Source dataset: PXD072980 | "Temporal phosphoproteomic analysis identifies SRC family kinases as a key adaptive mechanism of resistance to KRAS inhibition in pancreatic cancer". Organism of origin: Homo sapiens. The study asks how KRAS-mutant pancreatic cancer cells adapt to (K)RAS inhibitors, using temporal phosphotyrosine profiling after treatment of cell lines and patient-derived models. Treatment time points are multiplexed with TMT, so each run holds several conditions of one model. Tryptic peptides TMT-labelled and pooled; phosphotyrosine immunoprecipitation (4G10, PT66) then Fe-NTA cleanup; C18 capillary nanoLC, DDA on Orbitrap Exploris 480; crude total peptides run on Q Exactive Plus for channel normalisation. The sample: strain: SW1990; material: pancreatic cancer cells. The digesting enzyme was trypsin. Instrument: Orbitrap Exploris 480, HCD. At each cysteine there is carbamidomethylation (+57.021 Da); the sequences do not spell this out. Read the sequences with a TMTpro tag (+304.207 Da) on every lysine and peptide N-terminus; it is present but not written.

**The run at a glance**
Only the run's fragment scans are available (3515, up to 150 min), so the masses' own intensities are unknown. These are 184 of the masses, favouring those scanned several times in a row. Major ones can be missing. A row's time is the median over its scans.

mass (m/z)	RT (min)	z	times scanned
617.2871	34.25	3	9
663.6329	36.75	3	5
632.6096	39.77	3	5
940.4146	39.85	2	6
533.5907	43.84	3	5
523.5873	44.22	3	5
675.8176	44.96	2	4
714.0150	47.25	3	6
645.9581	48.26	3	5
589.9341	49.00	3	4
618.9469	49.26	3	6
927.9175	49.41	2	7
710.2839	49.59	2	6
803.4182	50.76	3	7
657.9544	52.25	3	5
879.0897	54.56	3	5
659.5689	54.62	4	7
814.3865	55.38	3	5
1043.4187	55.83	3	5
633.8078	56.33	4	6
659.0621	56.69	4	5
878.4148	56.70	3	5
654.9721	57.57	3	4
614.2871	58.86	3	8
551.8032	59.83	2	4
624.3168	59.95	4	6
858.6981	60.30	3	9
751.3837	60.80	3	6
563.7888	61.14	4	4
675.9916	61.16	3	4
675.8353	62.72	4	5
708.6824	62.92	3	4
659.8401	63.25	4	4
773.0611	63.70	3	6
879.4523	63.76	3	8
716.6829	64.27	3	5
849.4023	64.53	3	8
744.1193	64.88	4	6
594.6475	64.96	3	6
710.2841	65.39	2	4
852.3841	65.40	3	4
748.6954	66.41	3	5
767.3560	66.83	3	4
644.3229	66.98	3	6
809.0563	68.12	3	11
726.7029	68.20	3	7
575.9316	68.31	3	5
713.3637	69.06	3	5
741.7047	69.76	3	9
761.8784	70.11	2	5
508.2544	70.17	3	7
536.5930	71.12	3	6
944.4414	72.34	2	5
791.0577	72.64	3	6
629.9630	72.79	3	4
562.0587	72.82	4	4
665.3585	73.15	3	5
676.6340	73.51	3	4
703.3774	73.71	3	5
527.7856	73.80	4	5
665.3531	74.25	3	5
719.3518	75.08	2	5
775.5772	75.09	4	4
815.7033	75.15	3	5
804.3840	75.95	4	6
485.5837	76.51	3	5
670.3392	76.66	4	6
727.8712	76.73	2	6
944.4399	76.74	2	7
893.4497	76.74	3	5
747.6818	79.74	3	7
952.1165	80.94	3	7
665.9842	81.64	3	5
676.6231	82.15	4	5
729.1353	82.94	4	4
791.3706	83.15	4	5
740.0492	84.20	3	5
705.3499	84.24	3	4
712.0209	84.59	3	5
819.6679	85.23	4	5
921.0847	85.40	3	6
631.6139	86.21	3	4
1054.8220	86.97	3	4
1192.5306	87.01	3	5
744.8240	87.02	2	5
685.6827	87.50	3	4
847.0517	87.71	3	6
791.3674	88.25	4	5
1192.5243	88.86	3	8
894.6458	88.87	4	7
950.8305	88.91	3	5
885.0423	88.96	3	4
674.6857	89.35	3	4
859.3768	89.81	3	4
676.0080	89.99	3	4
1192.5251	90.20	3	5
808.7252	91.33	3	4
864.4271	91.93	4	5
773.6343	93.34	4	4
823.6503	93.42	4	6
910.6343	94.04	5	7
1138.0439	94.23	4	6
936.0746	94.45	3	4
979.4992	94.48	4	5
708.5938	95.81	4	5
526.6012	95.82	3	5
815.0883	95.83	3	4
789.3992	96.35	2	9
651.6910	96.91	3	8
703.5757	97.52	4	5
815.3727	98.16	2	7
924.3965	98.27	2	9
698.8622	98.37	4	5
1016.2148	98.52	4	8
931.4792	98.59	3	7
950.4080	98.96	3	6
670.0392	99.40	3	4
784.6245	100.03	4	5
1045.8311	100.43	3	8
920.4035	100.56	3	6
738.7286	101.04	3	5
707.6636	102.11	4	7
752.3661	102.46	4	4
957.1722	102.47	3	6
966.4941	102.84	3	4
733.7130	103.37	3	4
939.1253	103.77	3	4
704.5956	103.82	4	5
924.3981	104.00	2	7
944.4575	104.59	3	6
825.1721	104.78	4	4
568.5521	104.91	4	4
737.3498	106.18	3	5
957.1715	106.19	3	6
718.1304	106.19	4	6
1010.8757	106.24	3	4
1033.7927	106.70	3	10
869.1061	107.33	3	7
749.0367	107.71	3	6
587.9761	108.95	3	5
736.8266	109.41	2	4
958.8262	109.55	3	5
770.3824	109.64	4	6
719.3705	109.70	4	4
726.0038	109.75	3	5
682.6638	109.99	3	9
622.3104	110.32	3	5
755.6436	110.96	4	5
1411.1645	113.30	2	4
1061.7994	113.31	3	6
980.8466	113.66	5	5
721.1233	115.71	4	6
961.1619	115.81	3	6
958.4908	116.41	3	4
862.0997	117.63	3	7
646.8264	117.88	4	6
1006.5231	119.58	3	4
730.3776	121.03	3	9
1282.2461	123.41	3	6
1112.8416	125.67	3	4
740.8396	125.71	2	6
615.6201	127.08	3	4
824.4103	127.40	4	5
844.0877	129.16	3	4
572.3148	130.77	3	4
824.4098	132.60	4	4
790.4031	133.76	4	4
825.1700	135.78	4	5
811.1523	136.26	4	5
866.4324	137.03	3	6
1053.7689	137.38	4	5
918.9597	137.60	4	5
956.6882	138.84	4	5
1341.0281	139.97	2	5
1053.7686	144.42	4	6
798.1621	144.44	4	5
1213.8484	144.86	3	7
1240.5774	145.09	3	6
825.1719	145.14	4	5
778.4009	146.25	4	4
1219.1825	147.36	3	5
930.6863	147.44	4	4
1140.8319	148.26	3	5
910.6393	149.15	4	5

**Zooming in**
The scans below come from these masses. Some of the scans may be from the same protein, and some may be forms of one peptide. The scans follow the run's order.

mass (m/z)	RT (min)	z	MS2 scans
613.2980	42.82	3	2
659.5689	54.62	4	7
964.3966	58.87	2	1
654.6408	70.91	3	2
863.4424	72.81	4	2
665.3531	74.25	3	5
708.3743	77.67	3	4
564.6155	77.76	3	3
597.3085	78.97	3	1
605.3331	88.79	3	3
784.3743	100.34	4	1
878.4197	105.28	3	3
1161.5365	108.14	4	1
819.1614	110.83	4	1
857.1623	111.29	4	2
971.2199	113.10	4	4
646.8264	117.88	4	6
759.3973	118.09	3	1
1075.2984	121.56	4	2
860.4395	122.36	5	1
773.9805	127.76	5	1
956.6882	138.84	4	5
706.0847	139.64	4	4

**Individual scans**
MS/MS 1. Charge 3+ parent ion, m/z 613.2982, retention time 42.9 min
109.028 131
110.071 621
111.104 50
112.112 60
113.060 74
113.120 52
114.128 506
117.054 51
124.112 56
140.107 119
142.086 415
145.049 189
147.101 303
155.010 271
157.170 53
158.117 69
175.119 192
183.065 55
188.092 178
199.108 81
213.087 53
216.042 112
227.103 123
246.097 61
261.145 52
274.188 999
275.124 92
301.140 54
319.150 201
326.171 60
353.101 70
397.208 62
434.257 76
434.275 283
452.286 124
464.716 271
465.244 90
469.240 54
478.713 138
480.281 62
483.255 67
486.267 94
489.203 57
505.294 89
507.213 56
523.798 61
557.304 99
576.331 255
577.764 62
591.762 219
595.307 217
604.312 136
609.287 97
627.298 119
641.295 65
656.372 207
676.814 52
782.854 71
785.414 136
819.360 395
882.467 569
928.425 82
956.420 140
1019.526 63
Best match: EAAY[+79.9663]HPEVAPDVR
Estimated confidence: 99%
Interpreted peaks: 274.19 [y2] | 110.07 [imm H] | 882.47 [y8] | 819.36 [b4] | 576.33 [b3] | 591.76 [b7++] | 656.37 [y6] | 175.12 [y1] | 956.42 [b5] | 478.71 [b5++] | 785.41 [y7] | 227.10 [internal PE] | 216.04 [imm Y(ph)] | 557.30 [y5] | 609.29 [internal PEVAPD] | 486.27 [y4] | 505.29 [b2] | 928.43 [a5] | 199.11 [internal PE-CO] | 434.26 [b1] | 782.85 [b11++] | 641.30 [b8++] | 1019.53 [y9] | 397.21 [internal PEVA] | 326.17 [internal PEV] | 469.24 [y4-NH3] | 213.09 [internal PD] | 676.81 [b9++]

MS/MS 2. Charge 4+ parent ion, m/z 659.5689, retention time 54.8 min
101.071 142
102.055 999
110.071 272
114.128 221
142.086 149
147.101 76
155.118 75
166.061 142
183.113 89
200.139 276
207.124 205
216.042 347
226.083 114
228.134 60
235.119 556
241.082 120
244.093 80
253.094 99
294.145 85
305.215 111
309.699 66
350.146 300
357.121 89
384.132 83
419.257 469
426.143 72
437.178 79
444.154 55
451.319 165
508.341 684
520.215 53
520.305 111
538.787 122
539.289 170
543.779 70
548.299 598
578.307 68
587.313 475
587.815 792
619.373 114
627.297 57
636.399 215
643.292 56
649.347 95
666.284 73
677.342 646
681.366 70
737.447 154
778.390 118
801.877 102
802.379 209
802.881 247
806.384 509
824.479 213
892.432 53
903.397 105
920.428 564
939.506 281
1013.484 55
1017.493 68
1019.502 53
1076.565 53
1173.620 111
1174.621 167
Best match: NEEENIY[+79.9663]SVPHDSTQGK
Estimated confidence: 90%
Other candidates: NEEENIYS[+79.9663]VPHDSTQGK [5%]
Interpreted peaks for the first candidate: 102.06 [imm E] | 508.34 [y2] | 677.34 [b3] | 548.30 [b2] | 920.43 [b5] | 235.12 [internal PH] | 806.38 [b4] | 587.31 [y8++] | 419.26 [b1] | 216.04 [imm Y(ph)] | 350.15 [internal PHD] | 939.51 [y6] | 200.14 [internal NI-CO] | 110.07 [imm H] | 636.40 [y3] | 824.48 [y5] | 207.12 [internal PH-CO] | 451.32 [y1] | 737.45 [y4] | 101.07 [imm Q] | 538.79 [y7++] | 778.39 [a4] | 226.08 [internal EN-H2O] | 619.37 [y3-NH3] | 1173.62 [y8] | 305.22 [cleaved tag] | 520.31 [a2] | 903.40 [b5-NH3] | 801.88 [y11++] | 253.09 [internal HD] | 649.35 [a3] | 357.12 [internal IY[+79.9663]] | 244.09 [internal EN] | 437.18 [internal PHDS] | 666.28 [internal PHDSTQ] | 426.14 [internal IY[+79.9663]S-H2O] | 578.31 [y8-H2O++] | 228.13 [internal NI] | 444.15 [internal IY[+79.9663]S] | 1076.57 [y7] | 892.43 [a5]

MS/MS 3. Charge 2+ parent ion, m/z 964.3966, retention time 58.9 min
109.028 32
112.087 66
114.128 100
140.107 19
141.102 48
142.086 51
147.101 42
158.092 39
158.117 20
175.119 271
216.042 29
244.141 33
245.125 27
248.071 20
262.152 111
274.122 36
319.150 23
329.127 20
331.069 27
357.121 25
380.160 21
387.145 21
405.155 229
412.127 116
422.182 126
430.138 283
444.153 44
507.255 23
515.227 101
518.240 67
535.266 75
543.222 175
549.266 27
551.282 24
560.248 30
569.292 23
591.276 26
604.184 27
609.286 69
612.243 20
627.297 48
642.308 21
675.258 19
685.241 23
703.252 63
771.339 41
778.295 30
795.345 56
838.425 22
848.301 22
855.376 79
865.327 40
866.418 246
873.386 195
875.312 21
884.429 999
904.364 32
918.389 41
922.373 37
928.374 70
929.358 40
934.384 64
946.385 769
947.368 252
Best match: QT[+79.9663]RNEEQS[+79.9663]GDGSR
Estimated confidence: 60%
Other candidates: QT[+79.9663]RNEEQSGDGS[+79.9663]R [25%]
Interpreted peaks for the first candidate: 884.43 [b4] | 946.39 [y9-H3PO4] | 175.12 [y1] | 866.42 [b4-H2O] | 262.15 [y2] | 112.09 [imm R-NH3] | 158.09 [y1-NH3] | 244.14 [y2-H2O] | 560.25 [y6-H3PO4] | 245.13 [y2-NH3]

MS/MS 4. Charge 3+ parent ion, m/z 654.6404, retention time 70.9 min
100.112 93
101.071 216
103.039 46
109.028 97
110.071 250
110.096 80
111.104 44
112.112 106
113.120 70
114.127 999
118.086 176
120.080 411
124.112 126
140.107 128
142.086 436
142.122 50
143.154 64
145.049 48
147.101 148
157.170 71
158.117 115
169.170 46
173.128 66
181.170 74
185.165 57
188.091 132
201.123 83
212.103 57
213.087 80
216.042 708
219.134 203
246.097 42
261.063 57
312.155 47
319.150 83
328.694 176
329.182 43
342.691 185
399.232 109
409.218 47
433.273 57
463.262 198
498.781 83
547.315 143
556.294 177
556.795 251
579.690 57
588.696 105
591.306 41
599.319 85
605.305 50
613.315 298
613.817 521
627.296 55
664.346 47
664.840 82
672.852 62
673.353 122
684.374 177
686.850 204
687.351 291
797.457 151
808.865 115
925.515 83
Best match: QNHLQADNFY[+79.9663]QTV
Estimated confidence: 98%
Interpreted peaks: 216.04 [imm Y(ph)] | 120.08 [imm F] | 613.32 [b8++] | 687.35 [b9++ iso1] | 110.07 [imm H] | 101.07 [imm Q] | 686.85 [b9++] | 219.13 [y2] | 463.26 [b5++] | 342.69 [b3++] | 556.29 [b7++] | 684.37 [b3] | 118.09 [y1] | 797.46 [b4] | 547.32 [b2] | 399.23 [b4++] | 925.52 [b5] | 498.78 [b6++] | 201.12 [y2-H2O] | 433.27 [b1] | 329.18 [y3-H2O]

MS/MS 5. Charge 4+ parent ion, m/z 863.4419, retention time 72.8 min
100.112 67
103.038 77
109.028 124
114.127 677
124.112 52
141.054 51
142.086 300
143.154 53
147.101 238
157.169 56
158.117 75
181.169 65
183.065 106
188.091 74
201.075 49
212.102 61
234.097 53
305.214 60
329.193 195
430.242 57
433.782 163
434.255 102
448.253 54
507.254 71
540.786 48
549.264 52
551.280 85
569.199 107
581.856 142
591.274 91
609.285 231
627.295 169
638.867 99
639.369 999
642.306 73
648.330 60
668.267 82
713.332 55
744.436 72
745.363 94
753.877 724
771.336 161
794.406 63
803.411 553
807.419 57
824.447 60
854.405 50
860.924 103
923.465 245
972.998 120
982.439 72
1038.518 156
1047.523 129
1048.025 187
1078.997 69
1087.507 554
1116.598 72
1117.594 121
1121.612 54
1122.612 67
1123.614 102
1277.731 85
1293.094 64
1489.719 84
Best match: EKPAQDPLY[+79.9663]DVPNASGGQAGGPQRPGR
Estimated confidence: 99%
Interpreted peaks: 639.37 [b6++] | 753.88 [y16++] | 1087.51 [y21++] | 803.41 [y17++] | 923.47 [b10++] | 329.19 [y3] | 433.78 [b2++] | 581.86 [b5++] | 973.00 [b11++] | 569.20 [internal DPLY[+79.9663]] | 860.92 [y18++] | 434.26 [b1] | 745.36 [y16-NH3++] | 1277.73 [b6] | 1489.72 [y16-NH3] | 668.27 [internal PLY[+79.9663]DV] | 982.44 [y19++] | 744.44 [b8++] | 1079.00 [y21-NH3++] | 1293.09 [y25++] | 794.41 [y17-H2O++] | 212.10 [internal PN] | 305.21 [cleaved tag] | 648.33 [y14++] | 824.45 [y8] | 807.42 [y8-NH3] | 540.79 [y11++]

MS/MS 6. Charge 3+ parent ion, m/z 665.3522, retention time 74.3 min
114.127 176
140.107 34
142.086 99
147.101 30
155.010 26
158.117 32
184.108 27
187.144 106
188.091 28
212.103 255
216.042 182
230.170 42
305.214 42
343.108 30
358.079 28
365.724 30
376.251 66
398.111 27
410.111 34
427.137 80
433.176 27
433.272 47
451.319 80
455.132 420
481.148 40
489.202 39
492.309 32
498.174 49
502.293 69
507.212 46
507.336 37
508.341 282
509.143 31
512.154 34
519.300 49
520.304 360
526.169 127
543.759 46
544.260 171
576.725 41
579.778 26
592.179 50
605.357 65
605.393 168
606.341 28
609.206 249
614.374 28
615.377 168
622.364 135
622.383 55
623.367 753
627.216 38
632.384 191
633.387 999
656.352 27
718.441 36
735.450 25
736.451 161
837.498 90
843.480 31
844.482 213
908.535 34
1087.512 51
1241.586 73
Best match: AGSLPNY[+79.9663]ATINGK
Estimated confidence: 90%
Interpreted peaks: 633.39 [b4] | 455.13 [internal PNY[+79.9663]] | 520.30 [b3] | 508.34 [y2] | 844.48 [b6] | 216.04 [imm Y(ph)] | 615.38 [b4-H2O] | 605.39 [a4] | 526.17 [internal PNY[+79.9663]A] | 451.32 [y1] | 1241.59 [b9-H2O] | 502.29 [b3-H2O] | 376.25 [b1] | 605.36 [y3-NH3] | 622.38 [y3] | 1087.51 [b7] | 433.27 [b2] | 305.21 [cleaved tag] | 627.22 [internal PNY[+79.9663]AT] | 718.44 [y4-NH3] | 492.31 [a3]

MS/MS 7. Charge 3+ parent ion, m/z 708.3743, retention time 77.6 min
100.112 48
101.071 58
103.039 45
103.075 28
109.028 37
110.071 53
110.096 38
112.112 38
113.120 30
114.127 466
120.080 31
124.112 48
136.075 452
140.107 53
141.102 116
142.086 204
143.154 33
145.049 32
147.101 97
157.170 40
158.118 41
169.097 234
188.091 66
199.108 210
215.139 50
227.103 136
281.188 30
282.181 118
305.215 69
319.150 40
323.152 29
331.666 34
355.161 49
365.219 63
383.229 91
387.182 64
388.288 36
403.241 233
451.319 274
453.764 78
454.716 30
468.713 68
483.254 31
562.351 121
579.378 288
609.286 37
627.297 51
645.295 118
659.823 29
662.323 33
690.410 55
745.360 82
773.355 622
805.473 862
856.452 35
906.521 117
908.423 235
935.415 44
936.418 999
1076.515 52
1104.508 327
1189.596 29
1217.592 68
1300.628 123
Best match: PY[+79.9663]QYPALTPEQK
Estimated confidence: 99%
Interpreted peaks: 936.42 [b4] | 805.47 [y4] | 773.36 [b3] | 136.08 [imm Y] | 1104.51 [b6] | 579.38 [y2] | 451.32 [y1] | 908.42 [a4] | 169.10 [internal PA] | 403.24 [y4++] | 199.11 [internal TP] | 227.10 [internal PE] | 1300.63 [b8-H2O] | 562.35 [y2-NH3] | 282.18 [internal PAL] | 645.30 [b2] | 906.52 [y5] | 141.10 [internal PA-CO] | 383.23 [internal PALT] | 745.36 [a3] | 453.76 [y5++] | 305.22 [cleaved tag] | 1217.59 [b7] | 101.07 [imm Q] | 690.41 [y3-H2O] | 1076.52 [a6] | 215.14 [internal LT] | 355.16 [internal PEQ] | 1189.60 [a7]

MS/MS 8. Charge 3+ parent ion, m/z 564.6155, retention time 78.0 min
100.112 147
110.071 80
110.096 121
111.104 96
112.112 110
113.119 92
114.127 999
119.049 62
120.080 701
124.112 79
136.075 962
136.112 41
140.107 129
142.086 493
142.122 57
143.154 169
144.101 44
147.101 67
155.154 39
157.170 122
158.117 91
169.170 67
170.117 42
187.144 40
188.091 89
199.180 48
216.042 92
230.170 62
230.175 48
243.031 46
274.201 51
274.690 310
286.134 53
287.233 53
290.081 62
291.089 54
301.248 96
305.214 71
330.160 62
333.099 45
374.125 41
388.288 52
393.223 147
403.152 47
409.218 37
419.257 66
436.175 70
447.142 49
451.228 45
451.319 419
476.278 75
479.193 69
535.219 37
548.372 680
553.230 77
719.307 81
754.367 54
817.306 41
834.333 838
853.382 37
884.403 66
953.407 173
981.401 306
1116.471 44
Best match: NGY[+79.9663]DFYPK
Estimated confidence: 99%
Interpreted peaks: 136.08 [imm Y] | 834.33 [b4] | 120.08 [imm F] | 548.37 [y2] | 451.32 [y1] | 274.69 [y2++] | 981.40 [b5] | 953.41 [a5] | 216.04 [imm Y(ph)] | 719.31 [b3] | 476.28 [b2] | 305.21 [cleaved tag] | 419.26 [b1] | 817.31 [b4-NH3]

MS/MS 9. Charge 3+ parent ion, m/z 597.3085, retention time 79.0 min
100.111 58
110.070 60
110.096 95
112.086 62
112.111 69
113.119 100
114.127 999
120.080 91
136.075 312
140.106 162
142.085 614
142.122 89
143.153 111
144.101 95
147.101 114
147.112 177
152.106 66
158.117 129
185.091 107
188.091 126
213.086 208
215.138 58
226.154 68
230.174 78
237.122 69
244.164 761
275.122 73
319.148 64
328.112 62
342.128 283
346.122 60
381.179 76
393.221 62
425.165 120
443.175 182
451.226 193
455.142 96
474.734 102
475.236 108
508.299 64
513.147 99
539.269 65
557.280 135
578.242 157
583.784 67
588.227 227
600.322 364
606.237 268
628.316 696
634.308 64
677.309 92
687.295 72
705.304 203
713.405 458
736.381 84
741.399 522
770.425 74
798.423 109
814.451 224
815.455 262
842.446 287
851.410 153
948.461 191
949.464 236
Best match: S[+79.9663]RLTHLS[+79.9663]LSRR
Estimated confidence: 30%
Other candidates: S[+79.9663]RLTHLSLS[+79.9663]RR [30%]
Interpreted peaks for the first candidate: 628.32 [b2] | 741.40 [b3] | 713.41 [a3] | 600.32 [a2] | 842.45 [b4] | 814.45 [a4] | 948.46 [y7] | 475.24 [y7++ iso1] | 474.73 [y7++] | 508.30 [internal RLTH] | 112.09 [imm R-NH3] | 110.07 [imm H]

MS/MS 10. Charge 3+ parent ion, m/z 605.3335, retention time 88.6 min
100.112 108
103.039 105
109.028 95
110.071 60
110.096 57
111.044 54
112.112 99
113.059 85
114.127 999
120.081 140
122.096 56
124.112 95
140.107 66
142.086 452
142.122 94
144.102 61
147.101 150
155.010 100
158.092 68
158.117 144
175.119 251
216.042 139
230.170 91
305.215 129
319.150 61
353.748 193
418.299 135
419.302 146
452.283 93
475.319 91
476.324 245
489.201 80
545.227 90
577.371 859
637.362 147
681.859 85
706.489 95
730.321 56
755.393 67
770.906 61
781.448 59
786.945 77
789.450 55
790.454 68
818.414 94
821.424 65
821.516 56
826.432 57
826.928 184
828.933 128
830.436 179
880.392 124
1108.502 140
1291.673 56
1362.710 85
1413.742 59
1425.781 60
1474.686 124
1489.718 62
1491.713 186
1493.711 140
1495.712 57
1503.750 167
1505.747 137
Best match: FANY[+79.9663]IDKVR
Estimated confidence: 99%
Interpreted peaks: 175.12 [y1] | 353.75 [y3++] | 637.36 [b3] | 1108.50 [b6] | 120.08 [imm F] | 216.04 [imm Y(ph)] | 305.22 [cleaved tag] | 880.39 [b4] | 706.49 [y3] | 452.28 [b1] | 1362.71 [y8] | 681.86 [y8++] | 158.09 [y1-NH3] | 770.91 [b7++] | 821.52 [y4] | 1291.67 [y7]

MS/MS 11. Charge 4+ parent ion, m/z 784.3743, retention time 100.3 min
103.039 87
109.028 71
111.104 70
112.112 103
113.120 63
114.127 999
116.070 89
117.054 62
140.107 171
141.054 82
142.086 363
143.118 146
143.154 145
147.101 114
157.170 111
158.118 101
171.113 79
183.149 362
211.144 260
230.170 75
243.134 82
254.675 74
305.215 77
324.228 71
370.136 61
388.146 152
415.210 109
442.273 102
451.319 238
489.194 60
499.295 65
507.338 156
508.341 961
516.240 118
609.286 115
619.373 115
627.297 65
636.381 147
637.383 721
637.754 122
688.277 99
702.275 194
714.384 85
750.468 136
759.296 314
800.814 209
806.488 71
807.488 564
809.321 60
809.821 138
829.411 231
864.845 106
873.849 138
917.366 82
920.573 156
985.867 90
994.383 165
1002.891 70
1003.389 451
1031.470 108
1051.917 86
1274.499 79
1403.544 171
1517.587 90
Best match: GHFDAVQY[+79.9663]LLEHGASCLSRS[+79.9663]PLGR
Estimated confidence: 35%
Other candidates: GHFDAVQY[+79.9663]LLEHGASCLS[+79.9663]RSPLGR [10%]; GHFDAVQY[+79.9663]LLEHGAS[+79.9663]CLSRSPLGR [5%]
Interpreted peaks for the first candidate: 829.41 [b11++] | 609.29 [y5] | 442.27 [y4] | 305.22 [cleaved tag] | 499.30 [b2]

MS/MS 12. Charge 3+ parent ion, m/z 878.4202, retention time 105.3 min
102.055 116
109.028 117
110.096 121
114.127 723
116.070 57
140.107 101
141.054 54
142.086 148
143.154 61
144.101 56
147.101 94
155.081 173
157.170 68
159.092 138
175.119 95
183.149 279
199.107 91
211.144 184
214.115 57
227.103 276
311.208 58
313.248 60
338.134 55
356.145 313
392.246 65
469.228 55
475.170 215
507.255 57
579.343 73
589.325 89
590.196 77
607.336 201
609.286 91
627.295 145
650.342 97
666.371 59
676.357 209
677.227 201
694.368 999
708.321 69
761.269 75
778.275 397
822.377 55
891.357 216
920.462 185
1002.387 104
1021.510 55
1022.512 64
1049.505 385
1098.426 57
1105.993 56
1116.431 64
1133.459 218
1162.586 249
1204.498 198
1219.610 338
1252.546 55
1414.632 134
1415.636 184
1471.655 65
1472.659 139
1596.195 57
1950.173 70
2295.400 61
Best match: SNTSPEELGPLANQLTSDY[+79.9663]GR
Estimated confidence: 99%
Interpreted peaks: 694.37 [b4] | 778.28 [y6] | 1049.51 [b7] | 1219.61 [b9] | 356.15 [internal PEE] | 183.15 [internal PL-CO] | 227.10 [internal PE] | 1162.59 [b8] | 1133.46 [y9] | 891.36 [y7] | 475.17 [y3] | 676.36 [b4-H2O] | 607.34 [b3] | 677.23 [y5] | 1204.50 [y10] | 920.46 [b6] | 211.14 [internal PL] | 1415.64 [y12 iso1] | 155.08 [internal GP] | 1414.63 [y12] | 102.06 [imm E] | 1002.39 [y8-NH3] | 175.12 [y1] | 199.11 [internal PE-CO] | 589.33 [b3-H2O] | 590.20 [y4] | 579.34 [a3] | 392.25 [b1] | 1471.66 [y13] | 1116.43 [y9-NH3] | 1022.51 [a7 iso1] | 666.37 [a4] | 1021.51 [a7] | 338.13 [internal PEE-H2O] | 469.23 [internal PEEL]

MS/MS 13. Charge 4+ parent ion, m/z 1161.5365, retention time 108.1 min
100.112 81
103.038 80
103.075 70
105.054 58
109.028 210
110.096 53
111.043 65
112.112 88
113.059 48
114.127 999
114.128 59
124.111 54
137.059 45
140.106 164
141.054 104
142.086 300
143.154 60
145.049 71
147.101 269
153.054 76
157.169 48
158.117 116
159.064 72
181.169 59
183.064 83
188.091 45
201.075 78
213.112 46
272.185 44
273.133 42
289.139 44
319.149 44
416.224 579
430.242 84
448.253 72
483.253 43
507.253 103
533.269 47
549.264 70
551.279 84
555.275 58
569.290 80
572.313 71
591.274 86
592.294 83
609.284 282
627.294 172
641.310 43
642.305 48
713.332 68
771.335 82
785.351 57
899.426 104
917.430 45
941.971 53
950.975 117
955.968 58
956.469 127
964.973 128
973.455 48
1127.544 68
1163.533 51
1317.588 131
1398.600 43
Best match: HLPWEAVSAGFADRNRNMDGAM[+15.9949]WLS[+79.9663]LCPDNEDLLWR
Estimated confidence: 20%
Other candidates: ES[+79.9663]SVGYRVPAGSGPSLPPMPSLQEVDCGSPSSSEEEGVPGSR [15%]; HLPWEAVS[+79.9663]AGFADRNRNMDGAM[+15.9949]WLSLCPDNEDLLWR [15%]; HLPWEAVS[+79.9663]AGFADRNRNM[+15.9949]DGAMWLSLCPDNEDLLWR [15%]
Interpreted peaks for the first candidate: 416.22 [y6++] | 1317.59 [y10] | 973.46 [y15-H3PO4++]

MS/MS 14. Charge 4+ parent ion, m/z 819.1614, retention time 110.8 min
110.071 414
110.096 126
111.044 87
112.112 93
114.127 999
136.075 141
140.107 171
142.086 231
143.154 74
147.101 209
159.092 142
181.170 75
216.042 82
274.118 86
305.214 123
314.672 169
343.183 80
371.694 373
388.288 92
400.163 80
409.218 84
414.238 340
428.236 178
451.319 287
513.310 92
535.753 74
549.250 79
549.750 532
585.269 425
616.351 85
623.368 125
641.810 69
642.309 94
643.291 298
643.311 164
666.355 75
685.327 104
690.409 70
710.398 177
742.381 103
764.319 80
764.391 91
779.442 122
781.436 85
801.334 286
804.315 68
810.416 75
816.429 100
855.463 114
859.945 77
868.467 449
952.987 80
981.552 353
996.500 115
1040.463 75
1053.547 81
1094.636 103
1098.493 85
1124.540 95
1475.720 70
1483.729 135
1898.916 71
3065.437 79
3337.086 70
Best match: AHDGGIY[+79.9663]AISWSPDSTHLLSASGDK
Estimated confidence: 99%
Interpreted peaks: 549.75 [b7++] | 868.47 [y6] | 585.27 [b8++] | 110.07 [imm H] | 371.69 [b5++] | 981.55 [y7] | 451.32 [y1] | 428.24 [b6++] | 710.40 [y4] | 314.67 [b3++] | 159.09 [imm W] | 136.08 [imm Y] | 623.37 [y3] | 305.21 [cleaved tag] | 996.50 [y16++] | 855.46 [b6] | 685.33 [b10++] | 742.38 [b5] | 1094.64 [y8] | 816.43 [y13++] | 642.31 [b9++ iso1] | 513.31 [b2] | 274.12 [internal SW] | 781.44 [y5] | 1098.49 [b7] | 616.35 [y9++] | 216.04 [imm Y(ph)] | 343.18 [b4++] | 952.99 [y15++] | 859.95 [y14++] | 641.81 [b9++]

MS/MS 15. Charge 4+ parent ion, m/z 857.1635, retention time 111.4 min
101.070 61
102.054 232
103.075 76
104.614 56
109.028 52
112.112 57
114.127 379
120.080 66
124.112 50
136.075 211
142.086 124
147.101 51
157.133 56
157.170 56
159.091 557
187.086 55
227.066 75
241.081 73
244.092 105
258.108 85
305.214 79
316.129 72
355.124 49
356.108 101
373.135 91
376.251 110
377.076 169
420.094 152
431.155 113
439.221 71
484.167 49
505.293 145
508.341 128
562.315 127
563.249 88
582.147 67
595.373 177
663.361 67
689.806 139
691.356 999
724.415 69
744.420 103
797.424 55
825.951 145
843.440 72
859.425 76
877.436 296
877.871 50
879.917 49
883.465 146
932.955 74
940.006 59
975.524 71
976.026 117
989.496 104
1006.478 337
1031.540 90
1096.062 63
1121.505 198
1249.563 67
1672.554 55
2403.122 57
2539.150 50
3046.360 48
Best match: AEGEWEDQEALDYFS[+79.9663]DKESGK
Estimated confidence: 99%
Interpreted peaks: 691.36 [b4] | 159.09 [imm W] | 1006.48 [b6] | 877.44 [b5] | 102.05 [imm E] | 136.08 [imm Y] | 1121.51 [b7] | 595.37 [y3] | 883.47 [y10-H3PO4++] | 825.95 [y9-H3PO4++] | 505.29 [b2] | 508.34 [y2] | 562.32 [b3] | 976.03 [y12-H3PO4++ iso1] | 431.16 [internal WED] | 376.25 [b1] | 244.09 [internal DQ] | 744.42 [y8-H3PO4++] | 373.14 [internal EDQ] | 258.11 [internal QE] | 305.21 [cleaved tag] | 859.43 [b5-H2O] | 316.13 [internal EW] | 975.52 [y12-H3PO4++] | 724.42 [y4] | 663.36 [a4] | 1249.56 [b8] | 120.08 [imm F] | 101.07 [imm Q] | 940.01 [y11-H3PO4++] | 2403.12 [y15-NH3] | 355.12 [internal EDQ-H2O]

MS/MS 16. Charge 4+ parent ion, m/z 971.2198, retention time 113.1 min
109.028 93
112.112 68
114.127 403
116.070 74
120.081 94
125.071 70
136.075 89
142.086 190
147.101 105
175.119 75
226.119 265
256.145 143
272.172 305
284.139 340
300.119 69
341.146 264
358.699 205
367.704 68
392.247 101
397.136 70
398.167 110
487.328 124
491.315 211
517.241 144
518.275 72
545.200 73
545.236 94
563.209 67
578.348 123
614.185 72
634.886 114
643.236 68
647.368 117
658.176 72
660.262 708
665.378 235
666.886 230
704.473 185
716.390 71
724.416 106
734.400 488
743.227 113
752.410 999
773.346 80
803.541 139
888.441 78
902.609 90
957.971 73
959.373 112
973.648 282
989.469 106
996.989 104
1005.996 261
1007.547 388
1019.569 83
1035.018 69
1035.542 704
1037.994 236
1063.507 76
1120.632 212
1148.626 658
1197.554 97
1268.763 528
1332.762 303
Best match: SVSSSPWLPQDGFDPSDY[+79.9663]AEPM[+15.9949]DAVVKPR
Estimated confidence: 99%
Interpreted peaks: 752.41 [b5] | 660.26 [internal PQDGFD] | 1035.54 [b7] | 1148.63 [b8] | 1268.76 [y9-CH4SO] | 734.40 [b5-H2O] | 1007.55 [a7] | 284.14 [internal PW] | 272.17 [y2] | 1332.76 [y9] | 973.65 [y6] | 226.12 [internal PQ] | 341.15 [internal PQD] | 1006.00 [y15-CH4SO++] | 1037.99 [y15++] | 665.38 [b4] | 666.89 [y9++] | 1120.63 [a8] | 491.32 [b2] | 704.47 [y3] | 256.15 [internal PW-CO] | 803.54 [y4] | 487.33 [y6++] | 578.35 [b3] | 647.37 [b4-H2O] | 634.89 [y9-CH4SO++] | 743.23 [internal PSDY[+79.9663]AE] | 398.17 [internal PQDG] | 724.42 [a5] | 989.47 [y14++] | 392.25 [b1] | 1197.55 [y18++] | 545.24 [internal PQDGF] | 120.08 [imm F] | 902.61 [y5] | 136.08 [imm Y] | 888.44 [y12++] | 175.12 [y1] | 614.19 [internal PSDY[+79.9663]A] | 300.12 [internal DPS]

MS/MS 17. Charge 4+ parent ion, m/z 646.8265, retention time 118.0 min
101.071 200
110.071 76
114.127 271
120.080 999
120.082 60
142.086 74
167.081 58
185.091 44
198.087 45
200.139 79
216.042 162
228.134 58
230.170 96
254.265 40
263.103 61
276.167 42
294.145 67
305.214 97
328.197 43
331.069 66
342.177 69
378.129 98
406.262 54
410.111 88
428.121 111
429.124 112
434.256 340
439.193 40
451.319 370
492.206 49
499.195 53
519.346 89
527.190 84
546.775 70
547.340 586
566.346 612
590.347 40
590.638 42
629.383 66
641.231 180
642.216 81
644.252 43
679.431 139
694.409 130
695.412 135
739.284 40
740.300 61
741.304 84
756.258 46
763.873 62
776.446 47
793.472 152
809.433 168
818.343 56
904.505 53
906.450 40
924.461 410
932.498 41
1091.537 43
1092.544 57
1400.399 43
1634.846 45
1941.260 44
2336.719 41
Best match: ELFDDPSY[+79.9663]VNVQNLDK
Estimated confidence: 70%
Other candidates: ELFDDPS[+79.9663]YVNVQNLDK [25%]
Interpreted peaks for the first candidate: 120.08 [imm F] | 566.35 [y2] | 547.34 [b2] | 924.46 [b5] | 451.32 [y1] | 434.26 [b1] | 101.07 [imm Q] | 641.23 [internal PSY[+79.9663]VN] | 809.43 [b4] | 216.04 [imm Y(ph)] | 793.47 [y4] | 679.43 [y3] | 694.41 [b3] | 428.12 [internal PSY[+79.9663]] | 378.13 [internal FDD] | 305.21 [cleaved tag] | 519.35 [a2] | 410.11 [internal PSY[+79.9663]-H2O] | 527.19 [internal PSY[+79.9663]V] | 200.14 [internal VQ-CO] | 342.18 [internal NVQ] | 331.07 [internal SY[+79.9663]] | 263.10 [internal FD] | 740.30 [internal PSY[+79.9663]VNV] | 228.13 [internal VQ] | 167.08 [internal PS-H2O] | 406.26 [a1] | 904.51 [y5-NH3] | 776.45 [y4-NH3] | 185.09 [internal PS] | 906.45 [b5-H2O]

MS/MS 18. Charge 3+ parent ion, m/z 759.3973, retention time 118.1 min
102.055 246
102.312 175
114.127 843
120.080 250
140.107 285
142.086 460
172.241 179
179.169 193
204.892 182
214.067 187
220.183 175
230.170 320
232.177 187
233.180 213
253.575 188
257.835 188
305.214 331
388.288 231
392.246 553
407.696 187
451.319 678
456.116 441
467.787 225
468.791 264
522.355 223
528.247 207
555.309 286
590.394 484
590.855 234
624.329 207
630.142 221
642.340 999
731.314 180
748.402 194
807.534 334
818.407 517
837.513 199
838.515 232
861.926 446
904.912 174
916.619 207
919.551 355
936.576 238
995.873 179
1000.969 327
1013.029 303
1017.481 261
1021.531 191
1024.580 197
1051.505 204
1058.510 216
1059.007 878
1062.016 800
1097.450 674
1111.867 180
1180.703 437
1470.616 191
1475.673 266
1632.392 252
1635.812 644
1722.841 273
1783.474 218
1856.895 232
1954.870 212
Best match: SYST[+79.9663]ATTKCHK
Estimated confidence: 45%
Other candidates: SYSTATT[+79.9663]KCHK [30%]; SYSTAT[+79.9663]TKCHK [10%]
Interpreted peaks for the first candidate: 642.34 [b3] | 451.32 [y1] | 392.25 [b1] | 1180.70 [y4] | 305.21 [cleaved tag] | 555.31 [b2] | 590.86 [y4++] | 624.33 [b3-H2O] | 748.40 [y3]

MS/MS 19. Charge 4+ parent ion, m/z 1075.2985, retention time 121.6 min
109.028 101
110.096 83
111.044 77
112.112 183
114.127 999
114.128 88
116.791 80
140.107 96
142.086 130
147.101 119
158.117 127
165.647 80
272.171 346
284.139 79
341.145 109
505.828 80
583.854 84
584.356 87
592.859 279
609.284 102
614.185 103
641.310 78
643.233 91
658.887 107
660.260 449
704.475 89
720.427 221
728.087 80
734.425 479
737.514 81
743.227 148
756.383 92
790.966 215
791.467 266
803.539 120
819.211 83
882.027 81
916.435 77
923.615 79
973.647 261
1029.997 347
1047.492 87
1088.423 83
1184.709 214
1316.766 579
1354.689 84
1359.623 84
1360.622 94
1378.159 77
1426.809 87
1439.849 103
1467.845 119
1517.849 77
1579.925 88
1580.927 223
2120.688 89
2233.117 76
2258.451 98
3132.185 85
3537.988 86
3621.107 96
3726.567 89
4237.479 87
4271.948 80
Compared with scan 16, this peptide measures about 416.31 Da heavier. Recurring here: that scan's y2, y3, y4 and y6.
Best match: KSVSSSPWLPQDGFDPSDY[+79.9663]AEPMDAVVKPR
Estimated confidence: 90%
Interpreted peaks: 1316.77 [y9] | 734.43 [b8++] | 660.26 [internal PQDGFD] | 1030.00 [y15++] | 272.17 [y2] | 592.86 [b6++] | 791.47 [b9++ iso1] | 973.65 [y6] | 1580.93 [b9] | 790.97 [b9++] | 1184.71 [b6] | 743.23 [internal PSDY[+79.9663]AE] | 803.54 [y4] | 1467.85 [b8] | 341.15 [internal PQD] | 658.89 [y9++] | 614.19 [internal PSDY[+79.9663]A] | 1439.85 [a8] | 704.48 [y3] | 584.36 [b6-H2O++ iso1] | 1359.62 [y21++] | 583.85 [b6-H2O++] | 737.51 [b1] | 505.83 [b4++] | 923.62 [b3] | 284.14 [internal PW]

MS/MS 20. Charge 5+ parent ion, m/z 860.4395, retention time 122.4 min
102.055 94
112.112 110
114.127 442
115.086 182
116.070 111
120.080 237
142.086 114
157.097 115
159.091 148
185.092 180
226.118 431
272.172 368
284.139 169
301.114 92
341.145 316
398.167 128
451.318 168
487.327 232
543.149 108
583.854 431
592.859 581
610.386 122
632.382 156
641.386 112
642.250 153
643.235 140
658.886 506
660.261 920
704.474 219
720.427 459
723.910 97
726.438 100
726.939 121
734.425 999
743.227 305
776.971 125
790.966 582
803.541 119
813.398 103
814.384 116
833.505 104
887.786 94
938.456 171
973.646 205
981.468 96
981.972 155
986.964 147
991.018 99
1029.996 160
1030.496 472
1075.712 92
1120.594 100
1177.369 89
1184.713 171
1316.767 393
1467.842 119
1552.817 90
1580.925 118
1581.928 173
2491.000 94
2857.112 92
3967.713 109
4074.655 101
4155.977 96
The same neutral mass as scan 19, in a different charge state. The peaks in common include that scan's b9++, y2, y3, y4, y6, y9, y9++ and y15++.
Best match: KSVSSSPWLPQDGFDPSDY[+79.9663]AEPMDAVVKPR
Estimated confidence: 85%
Interpreted peaks: 734.43 [b8++] | 660.26 [internal PQDGFD] | 790.97 [b9++] | 592.86 [b6++] | 658.89 [y9++] | 226.12 [internal PQ] | 583.85 [b6-H2O++] | 1316.77 [y9] | 272.17 [y2] | 341.15 [internal PQD] | 743.23 [internal PSDY[+79.9663]AE] | 120.08 [imm F] | 487.33 [y6++] | 704.47 [y3] | 973.65 [y6] | 185.09 [internal SP] | 1581.93 [b9 iso1] | 1184.71 [b6] | 284.14 [internal PW] | 1030.00 [y15++] | 632.38 [b7-H2O++] | 981.97 [y14++ iso1] | 159.09 [imm W] | 398.17 [internal PQDG] | 1467.84 [b8] | 803.54 [y4] | 1580.93 [b9] | 157.10 [internal SP-CO] | 641.39 [b7++] | 543.15 [internal PSDY[+79.9663]] | 1120.59 [b15++] | 981.47 [y14++] | 102.06 [imm E] | 301.11 [internal QDG]

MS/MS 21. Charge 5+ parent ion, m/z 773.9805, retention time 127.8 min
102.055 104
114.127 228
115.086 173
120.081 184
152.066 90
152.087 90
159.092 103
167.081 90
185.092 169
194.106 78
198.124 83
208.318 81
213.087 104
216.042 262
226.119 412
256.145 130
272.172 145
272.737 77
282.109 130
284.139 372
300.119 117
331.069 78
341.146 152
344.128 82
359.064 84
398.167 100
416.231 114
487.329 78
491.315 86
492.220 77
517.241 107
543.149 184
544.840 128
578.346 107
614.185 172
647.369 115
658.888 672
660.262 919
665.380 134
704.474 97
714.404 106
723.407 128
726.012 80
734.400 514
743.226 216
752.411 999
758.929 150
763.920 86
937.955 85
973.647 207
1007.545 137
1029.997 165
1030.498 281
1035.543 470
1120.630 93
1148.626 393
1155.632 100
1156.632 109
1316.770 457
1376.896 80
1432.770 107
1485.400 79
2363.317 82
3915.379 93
Relative to scan 16, the neutral mass is about 15.98 Da lighter. Recurring here: that scan's b4, b5, b7, b8, y2, y3, y6 and y6++. Moved by the same mass, divided by the ion's charge: scan 16's y9 to 1316.77, y9++ to 658.89, y15++ to 1030.00.
Best match: SVSSSPWLPQDGFDPSDY[+79.9663]AEPMDAVVKPR
Estimated confidence: 99%
Interpreted peaks: 752.41 [b5] | 660.26 [internal PQDGFD] | 658.89 [y9++] | 734.40 [b5-H2O] | 1035.54 [b7] | 1316.77 [y9] | 226.12 [internal PQ] | 1148.63 [b8] | 284.14 [internal PW] | 1030.50 [y15++ iso1] | 216.04 [imm Y(ph)] | 743.23 [internal PSDY[+79.9663]AE] | 973.65 [y6] | 543.15 [internal PSDY[+79.9663]] | 120.08 [imm F] | 614.19 [internal PSDY[+79.9663]A] | 185.09 [internal SP] | 1030.00 [y15++] | 341.15 [internal PQD] | 758.93 [y11++] | 272.17 [y2] | 1007.55 [a7] | 665.38 [b4] | 256.15 [internal PW-CO] | 282.11 [internal DPS-H2O] | 544.84 [y7++] | 723.41 [y10++] | 300.12 [internal DPS] | 647.37 [b4-H2O] | 578.35 [b3] | 714.40 [y10-H2O++] | 213.09 [internal DP] | 102.06 [imm E] | 159.09 [imm W] | 398.17 [internal PQDG] | 704.47 [y3] | 1120.63 [a8] | 167.08 [internal SP-H2O] | 491.32 [b2] | 937.96 [y13++] | 359.06 [internal DY[+79.9663]] | 198.12 [internal PQ-CO] | 344.13 [internal PMD] | 487.33 [y6++] | 331.07 [internal DY[+79.9663]-CO]

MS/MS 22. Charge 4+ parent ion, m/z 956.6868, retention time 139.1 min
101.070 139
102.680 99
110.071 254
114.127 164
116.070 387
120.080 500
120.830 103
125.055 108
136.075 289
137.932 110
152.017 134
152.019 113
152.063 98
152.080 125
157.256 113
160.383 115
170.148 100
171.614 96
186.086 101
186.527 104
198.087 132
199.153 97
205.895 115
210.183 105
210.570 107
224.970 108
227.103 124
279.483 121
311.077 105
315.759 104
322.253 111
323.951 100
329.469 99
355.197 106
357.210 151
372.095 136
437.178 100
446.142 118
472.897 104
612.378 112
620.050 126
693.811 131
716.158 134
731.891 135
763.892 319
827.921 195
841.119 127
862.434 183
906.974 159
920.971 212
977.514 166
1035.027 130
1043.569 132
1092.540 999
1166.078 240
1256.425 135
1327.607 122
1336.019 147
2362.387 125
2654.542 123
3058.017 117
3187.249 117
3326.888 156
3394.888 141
Best match: AEERPTFDYLQSVLDDFYTATEGQY[+79.9663]QQQP
Estimated confidence: 50%
Other candidates: AEERPTFDYLQSVLDDFY[+79.9663]TATEGQYQQQP [35%]
Interpreted peaks for the first candidate: 1092.54 [b16++] | 120.08 [imm F] | 116.07 [y1] | 763.89 [b10++] | 136.08 [imm Y] | 1166.08 [b17++] | 920.97 [b13++] | 827.92 [b11++] | 862.43 [b12-H2O++] | 977.51 [b14++] | 101.07 [imm Q] | 1035.03 [b15++] | 227.10 [y2-NH3]

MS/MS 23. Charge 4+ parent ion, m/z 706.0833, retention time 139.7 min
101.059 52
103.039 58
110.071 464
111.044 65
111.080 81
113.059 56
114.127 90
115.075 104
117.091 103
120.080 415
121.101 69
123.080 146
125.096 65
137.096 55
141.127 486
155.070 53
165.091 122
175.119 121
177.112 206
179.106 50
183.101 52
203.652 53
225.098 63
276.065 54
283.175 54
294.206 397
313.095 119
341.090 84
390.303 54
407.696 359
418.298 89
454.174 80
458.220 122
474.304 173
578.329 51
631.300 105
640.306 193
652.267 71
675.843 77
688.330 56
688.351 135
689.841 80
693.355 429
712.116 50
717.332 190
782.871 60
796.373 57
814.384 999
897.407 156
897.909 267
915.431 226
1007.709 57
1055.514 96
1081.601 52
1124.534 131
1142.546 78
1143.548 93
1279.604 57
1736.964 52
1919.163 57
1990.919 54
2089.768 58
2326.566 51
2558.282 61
Best match: LCDFGSASHVADNDITPY[+79.9663]LVSR
Estimated confidence: 99%
Interpreted peaks: 814.38 [y6] | 110.07 [imm H] | 693.36 [b3] | 120.08 [imm F] | 407.70 [y6++] | 897.91 [b14++ iso1] | 915.43 [y7] | 640.31 [b9++] | 717.33 [y5] | 474.30 [y4] | 897.41 [b14++] | 1124.53 [b8-H2O] | 458.22 [y7++] | 175.12 [y1] | 313.10 [internal PY[+79.9663]-CO] | 631.30 [b9-H2O++] | 1055.51 [b7] | 1143.55 [y9] | 418.30 [b1] | 341.09 [internal PY[+79.9663]] | 454.17 [internal PY[+79.9663]L] | 689.84 [b10++] | 1142.55 [b8] | 225.10 [internal SH] | 782.87 [b12++] | 796.37 [y6-H2O] | 1279.60 [b9] | 276.07 [internal CD] | 390.30 [a1] | 1990.92 [b16-NH3] | 578.33 [b2]

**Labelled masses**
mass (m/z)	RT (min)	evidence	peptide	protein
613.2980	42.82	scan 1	EAAY[+79.9663]HPEVAPDVR	TLN1
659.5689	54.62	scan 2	NEEENIY[+79.9663]SVPHDSTQGK (site uncertain)	ARHGAP35
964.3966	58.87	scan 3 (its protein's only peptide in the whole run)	QT[+79.9663]RNEEQS[+79.9663]GDGSR (site uncertain)	FLG, a contaminant (rests on one peptide)
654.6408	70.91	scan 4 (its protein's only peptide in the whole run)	QNHLQADNFY[+79.9663]QTV	CRIM1 (rests on one peptide)
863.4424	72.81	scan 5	EKPAQDPLY[+79.9663]DVPNASGGQAGGPQRPGR	RIN1
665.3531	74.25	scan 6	AGSLPNY[+79.9663]ATINGK	TNS1
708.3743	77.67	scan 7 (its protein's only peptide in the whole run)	PY[+79.9663]QYPALTPEQK	ALDOA (rests on one peptide)
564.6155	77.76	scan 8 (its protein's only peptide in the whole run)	NGY[+79.9663]DFYPK	TPP2 (rests on one peptide)
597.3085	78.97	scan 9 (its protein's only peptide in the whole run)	S[+79.9663]RLTHLS[+79.9663]LSRR (only a guess)	CDC25B, if the peptide is right (rests on one peptide)
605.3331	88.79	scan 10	FANY[+79.9663]IDKVR	VIM
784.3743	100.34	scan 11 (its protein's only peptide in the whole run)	GHFDAVQY[+79.9663]LLEHGASCLSRS[+79.9663]PLGR (only a guess)	ANKRD60, if the peptide is right (rests on one peptide)
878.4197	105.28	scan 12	SNTSPEELGPLANQLTSDY[+79.9663]GR	TLN1
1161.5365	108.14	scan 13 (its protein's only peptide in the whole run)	HLPWEAVSAGFADRNRNMDGAM[+15.9949]WLS[+79.9663]LCPDNEDLLWR (only a guess)	CEP295NL, if the peptide is right (rests on one peptide)
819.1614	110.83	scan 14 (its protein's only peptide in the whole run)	AHDGGIY[+79.9663]AISWSPDSTHLLSASGDK	WDR1 (rests on one peptide)
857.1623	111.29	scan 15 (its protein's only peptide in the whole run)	AEGEWEDQEALDYFS[+79.9663]DKESGK	BCLAF1 (rests on one peptide)
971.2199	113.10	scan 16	SVSSSPWLPQDGFDPSDY[+79.9663]AEPM[+15.9949]DAVVKPR	ARHGAP35
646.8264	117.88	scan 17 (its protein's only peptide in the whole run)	ELFDDPSY[+79.9663]VNVQNLDK (site uncertain)	SHC1 (rests on one peptide)
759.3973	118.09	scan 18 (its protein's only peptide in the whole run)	SYST[+79.9663]ATTKCHK (site uncertain)	TTN (rests on one peptide)
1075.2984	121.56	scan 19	KSVSSSPWLPQDGFDPSDY[+79.9663]AEPMDAVVKPR	ARHGAP35
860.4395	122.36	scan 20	KSVSSSPWLPQDGFDPSDY[+79.9663]AEPMDAVVKPR	ARHGAP35
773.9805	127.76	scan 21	SVSSSPWLPQDGFDPSDY[+79.9663]AEPMDAVVKPR	ARHGAP35
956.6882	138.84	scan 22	AEERPTFDYLQSVLDDFYTATEGQY[+79.9663]QQQP (site uncertain)	LYN
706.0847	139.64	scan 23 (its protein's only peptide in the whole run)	LCDFGSASHVADNDITPY[+79.9663]LVSR	PRP4K (rests on one peptide)

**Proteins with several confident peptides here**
- Scans 1 and 12: 2 peptides of Talin-1 (TLN1, Q9Y490). These scans cover residues 1875-1895 and 2221-2233 of its 2541 residues.
- Scans 2, 16, 19, 20 and 21: 3 peptides of Rho GTPase-activating protein 35 (ARHGAP35, Q9NRY4). These scans cover residues 1069-1115 of its 1499 residues.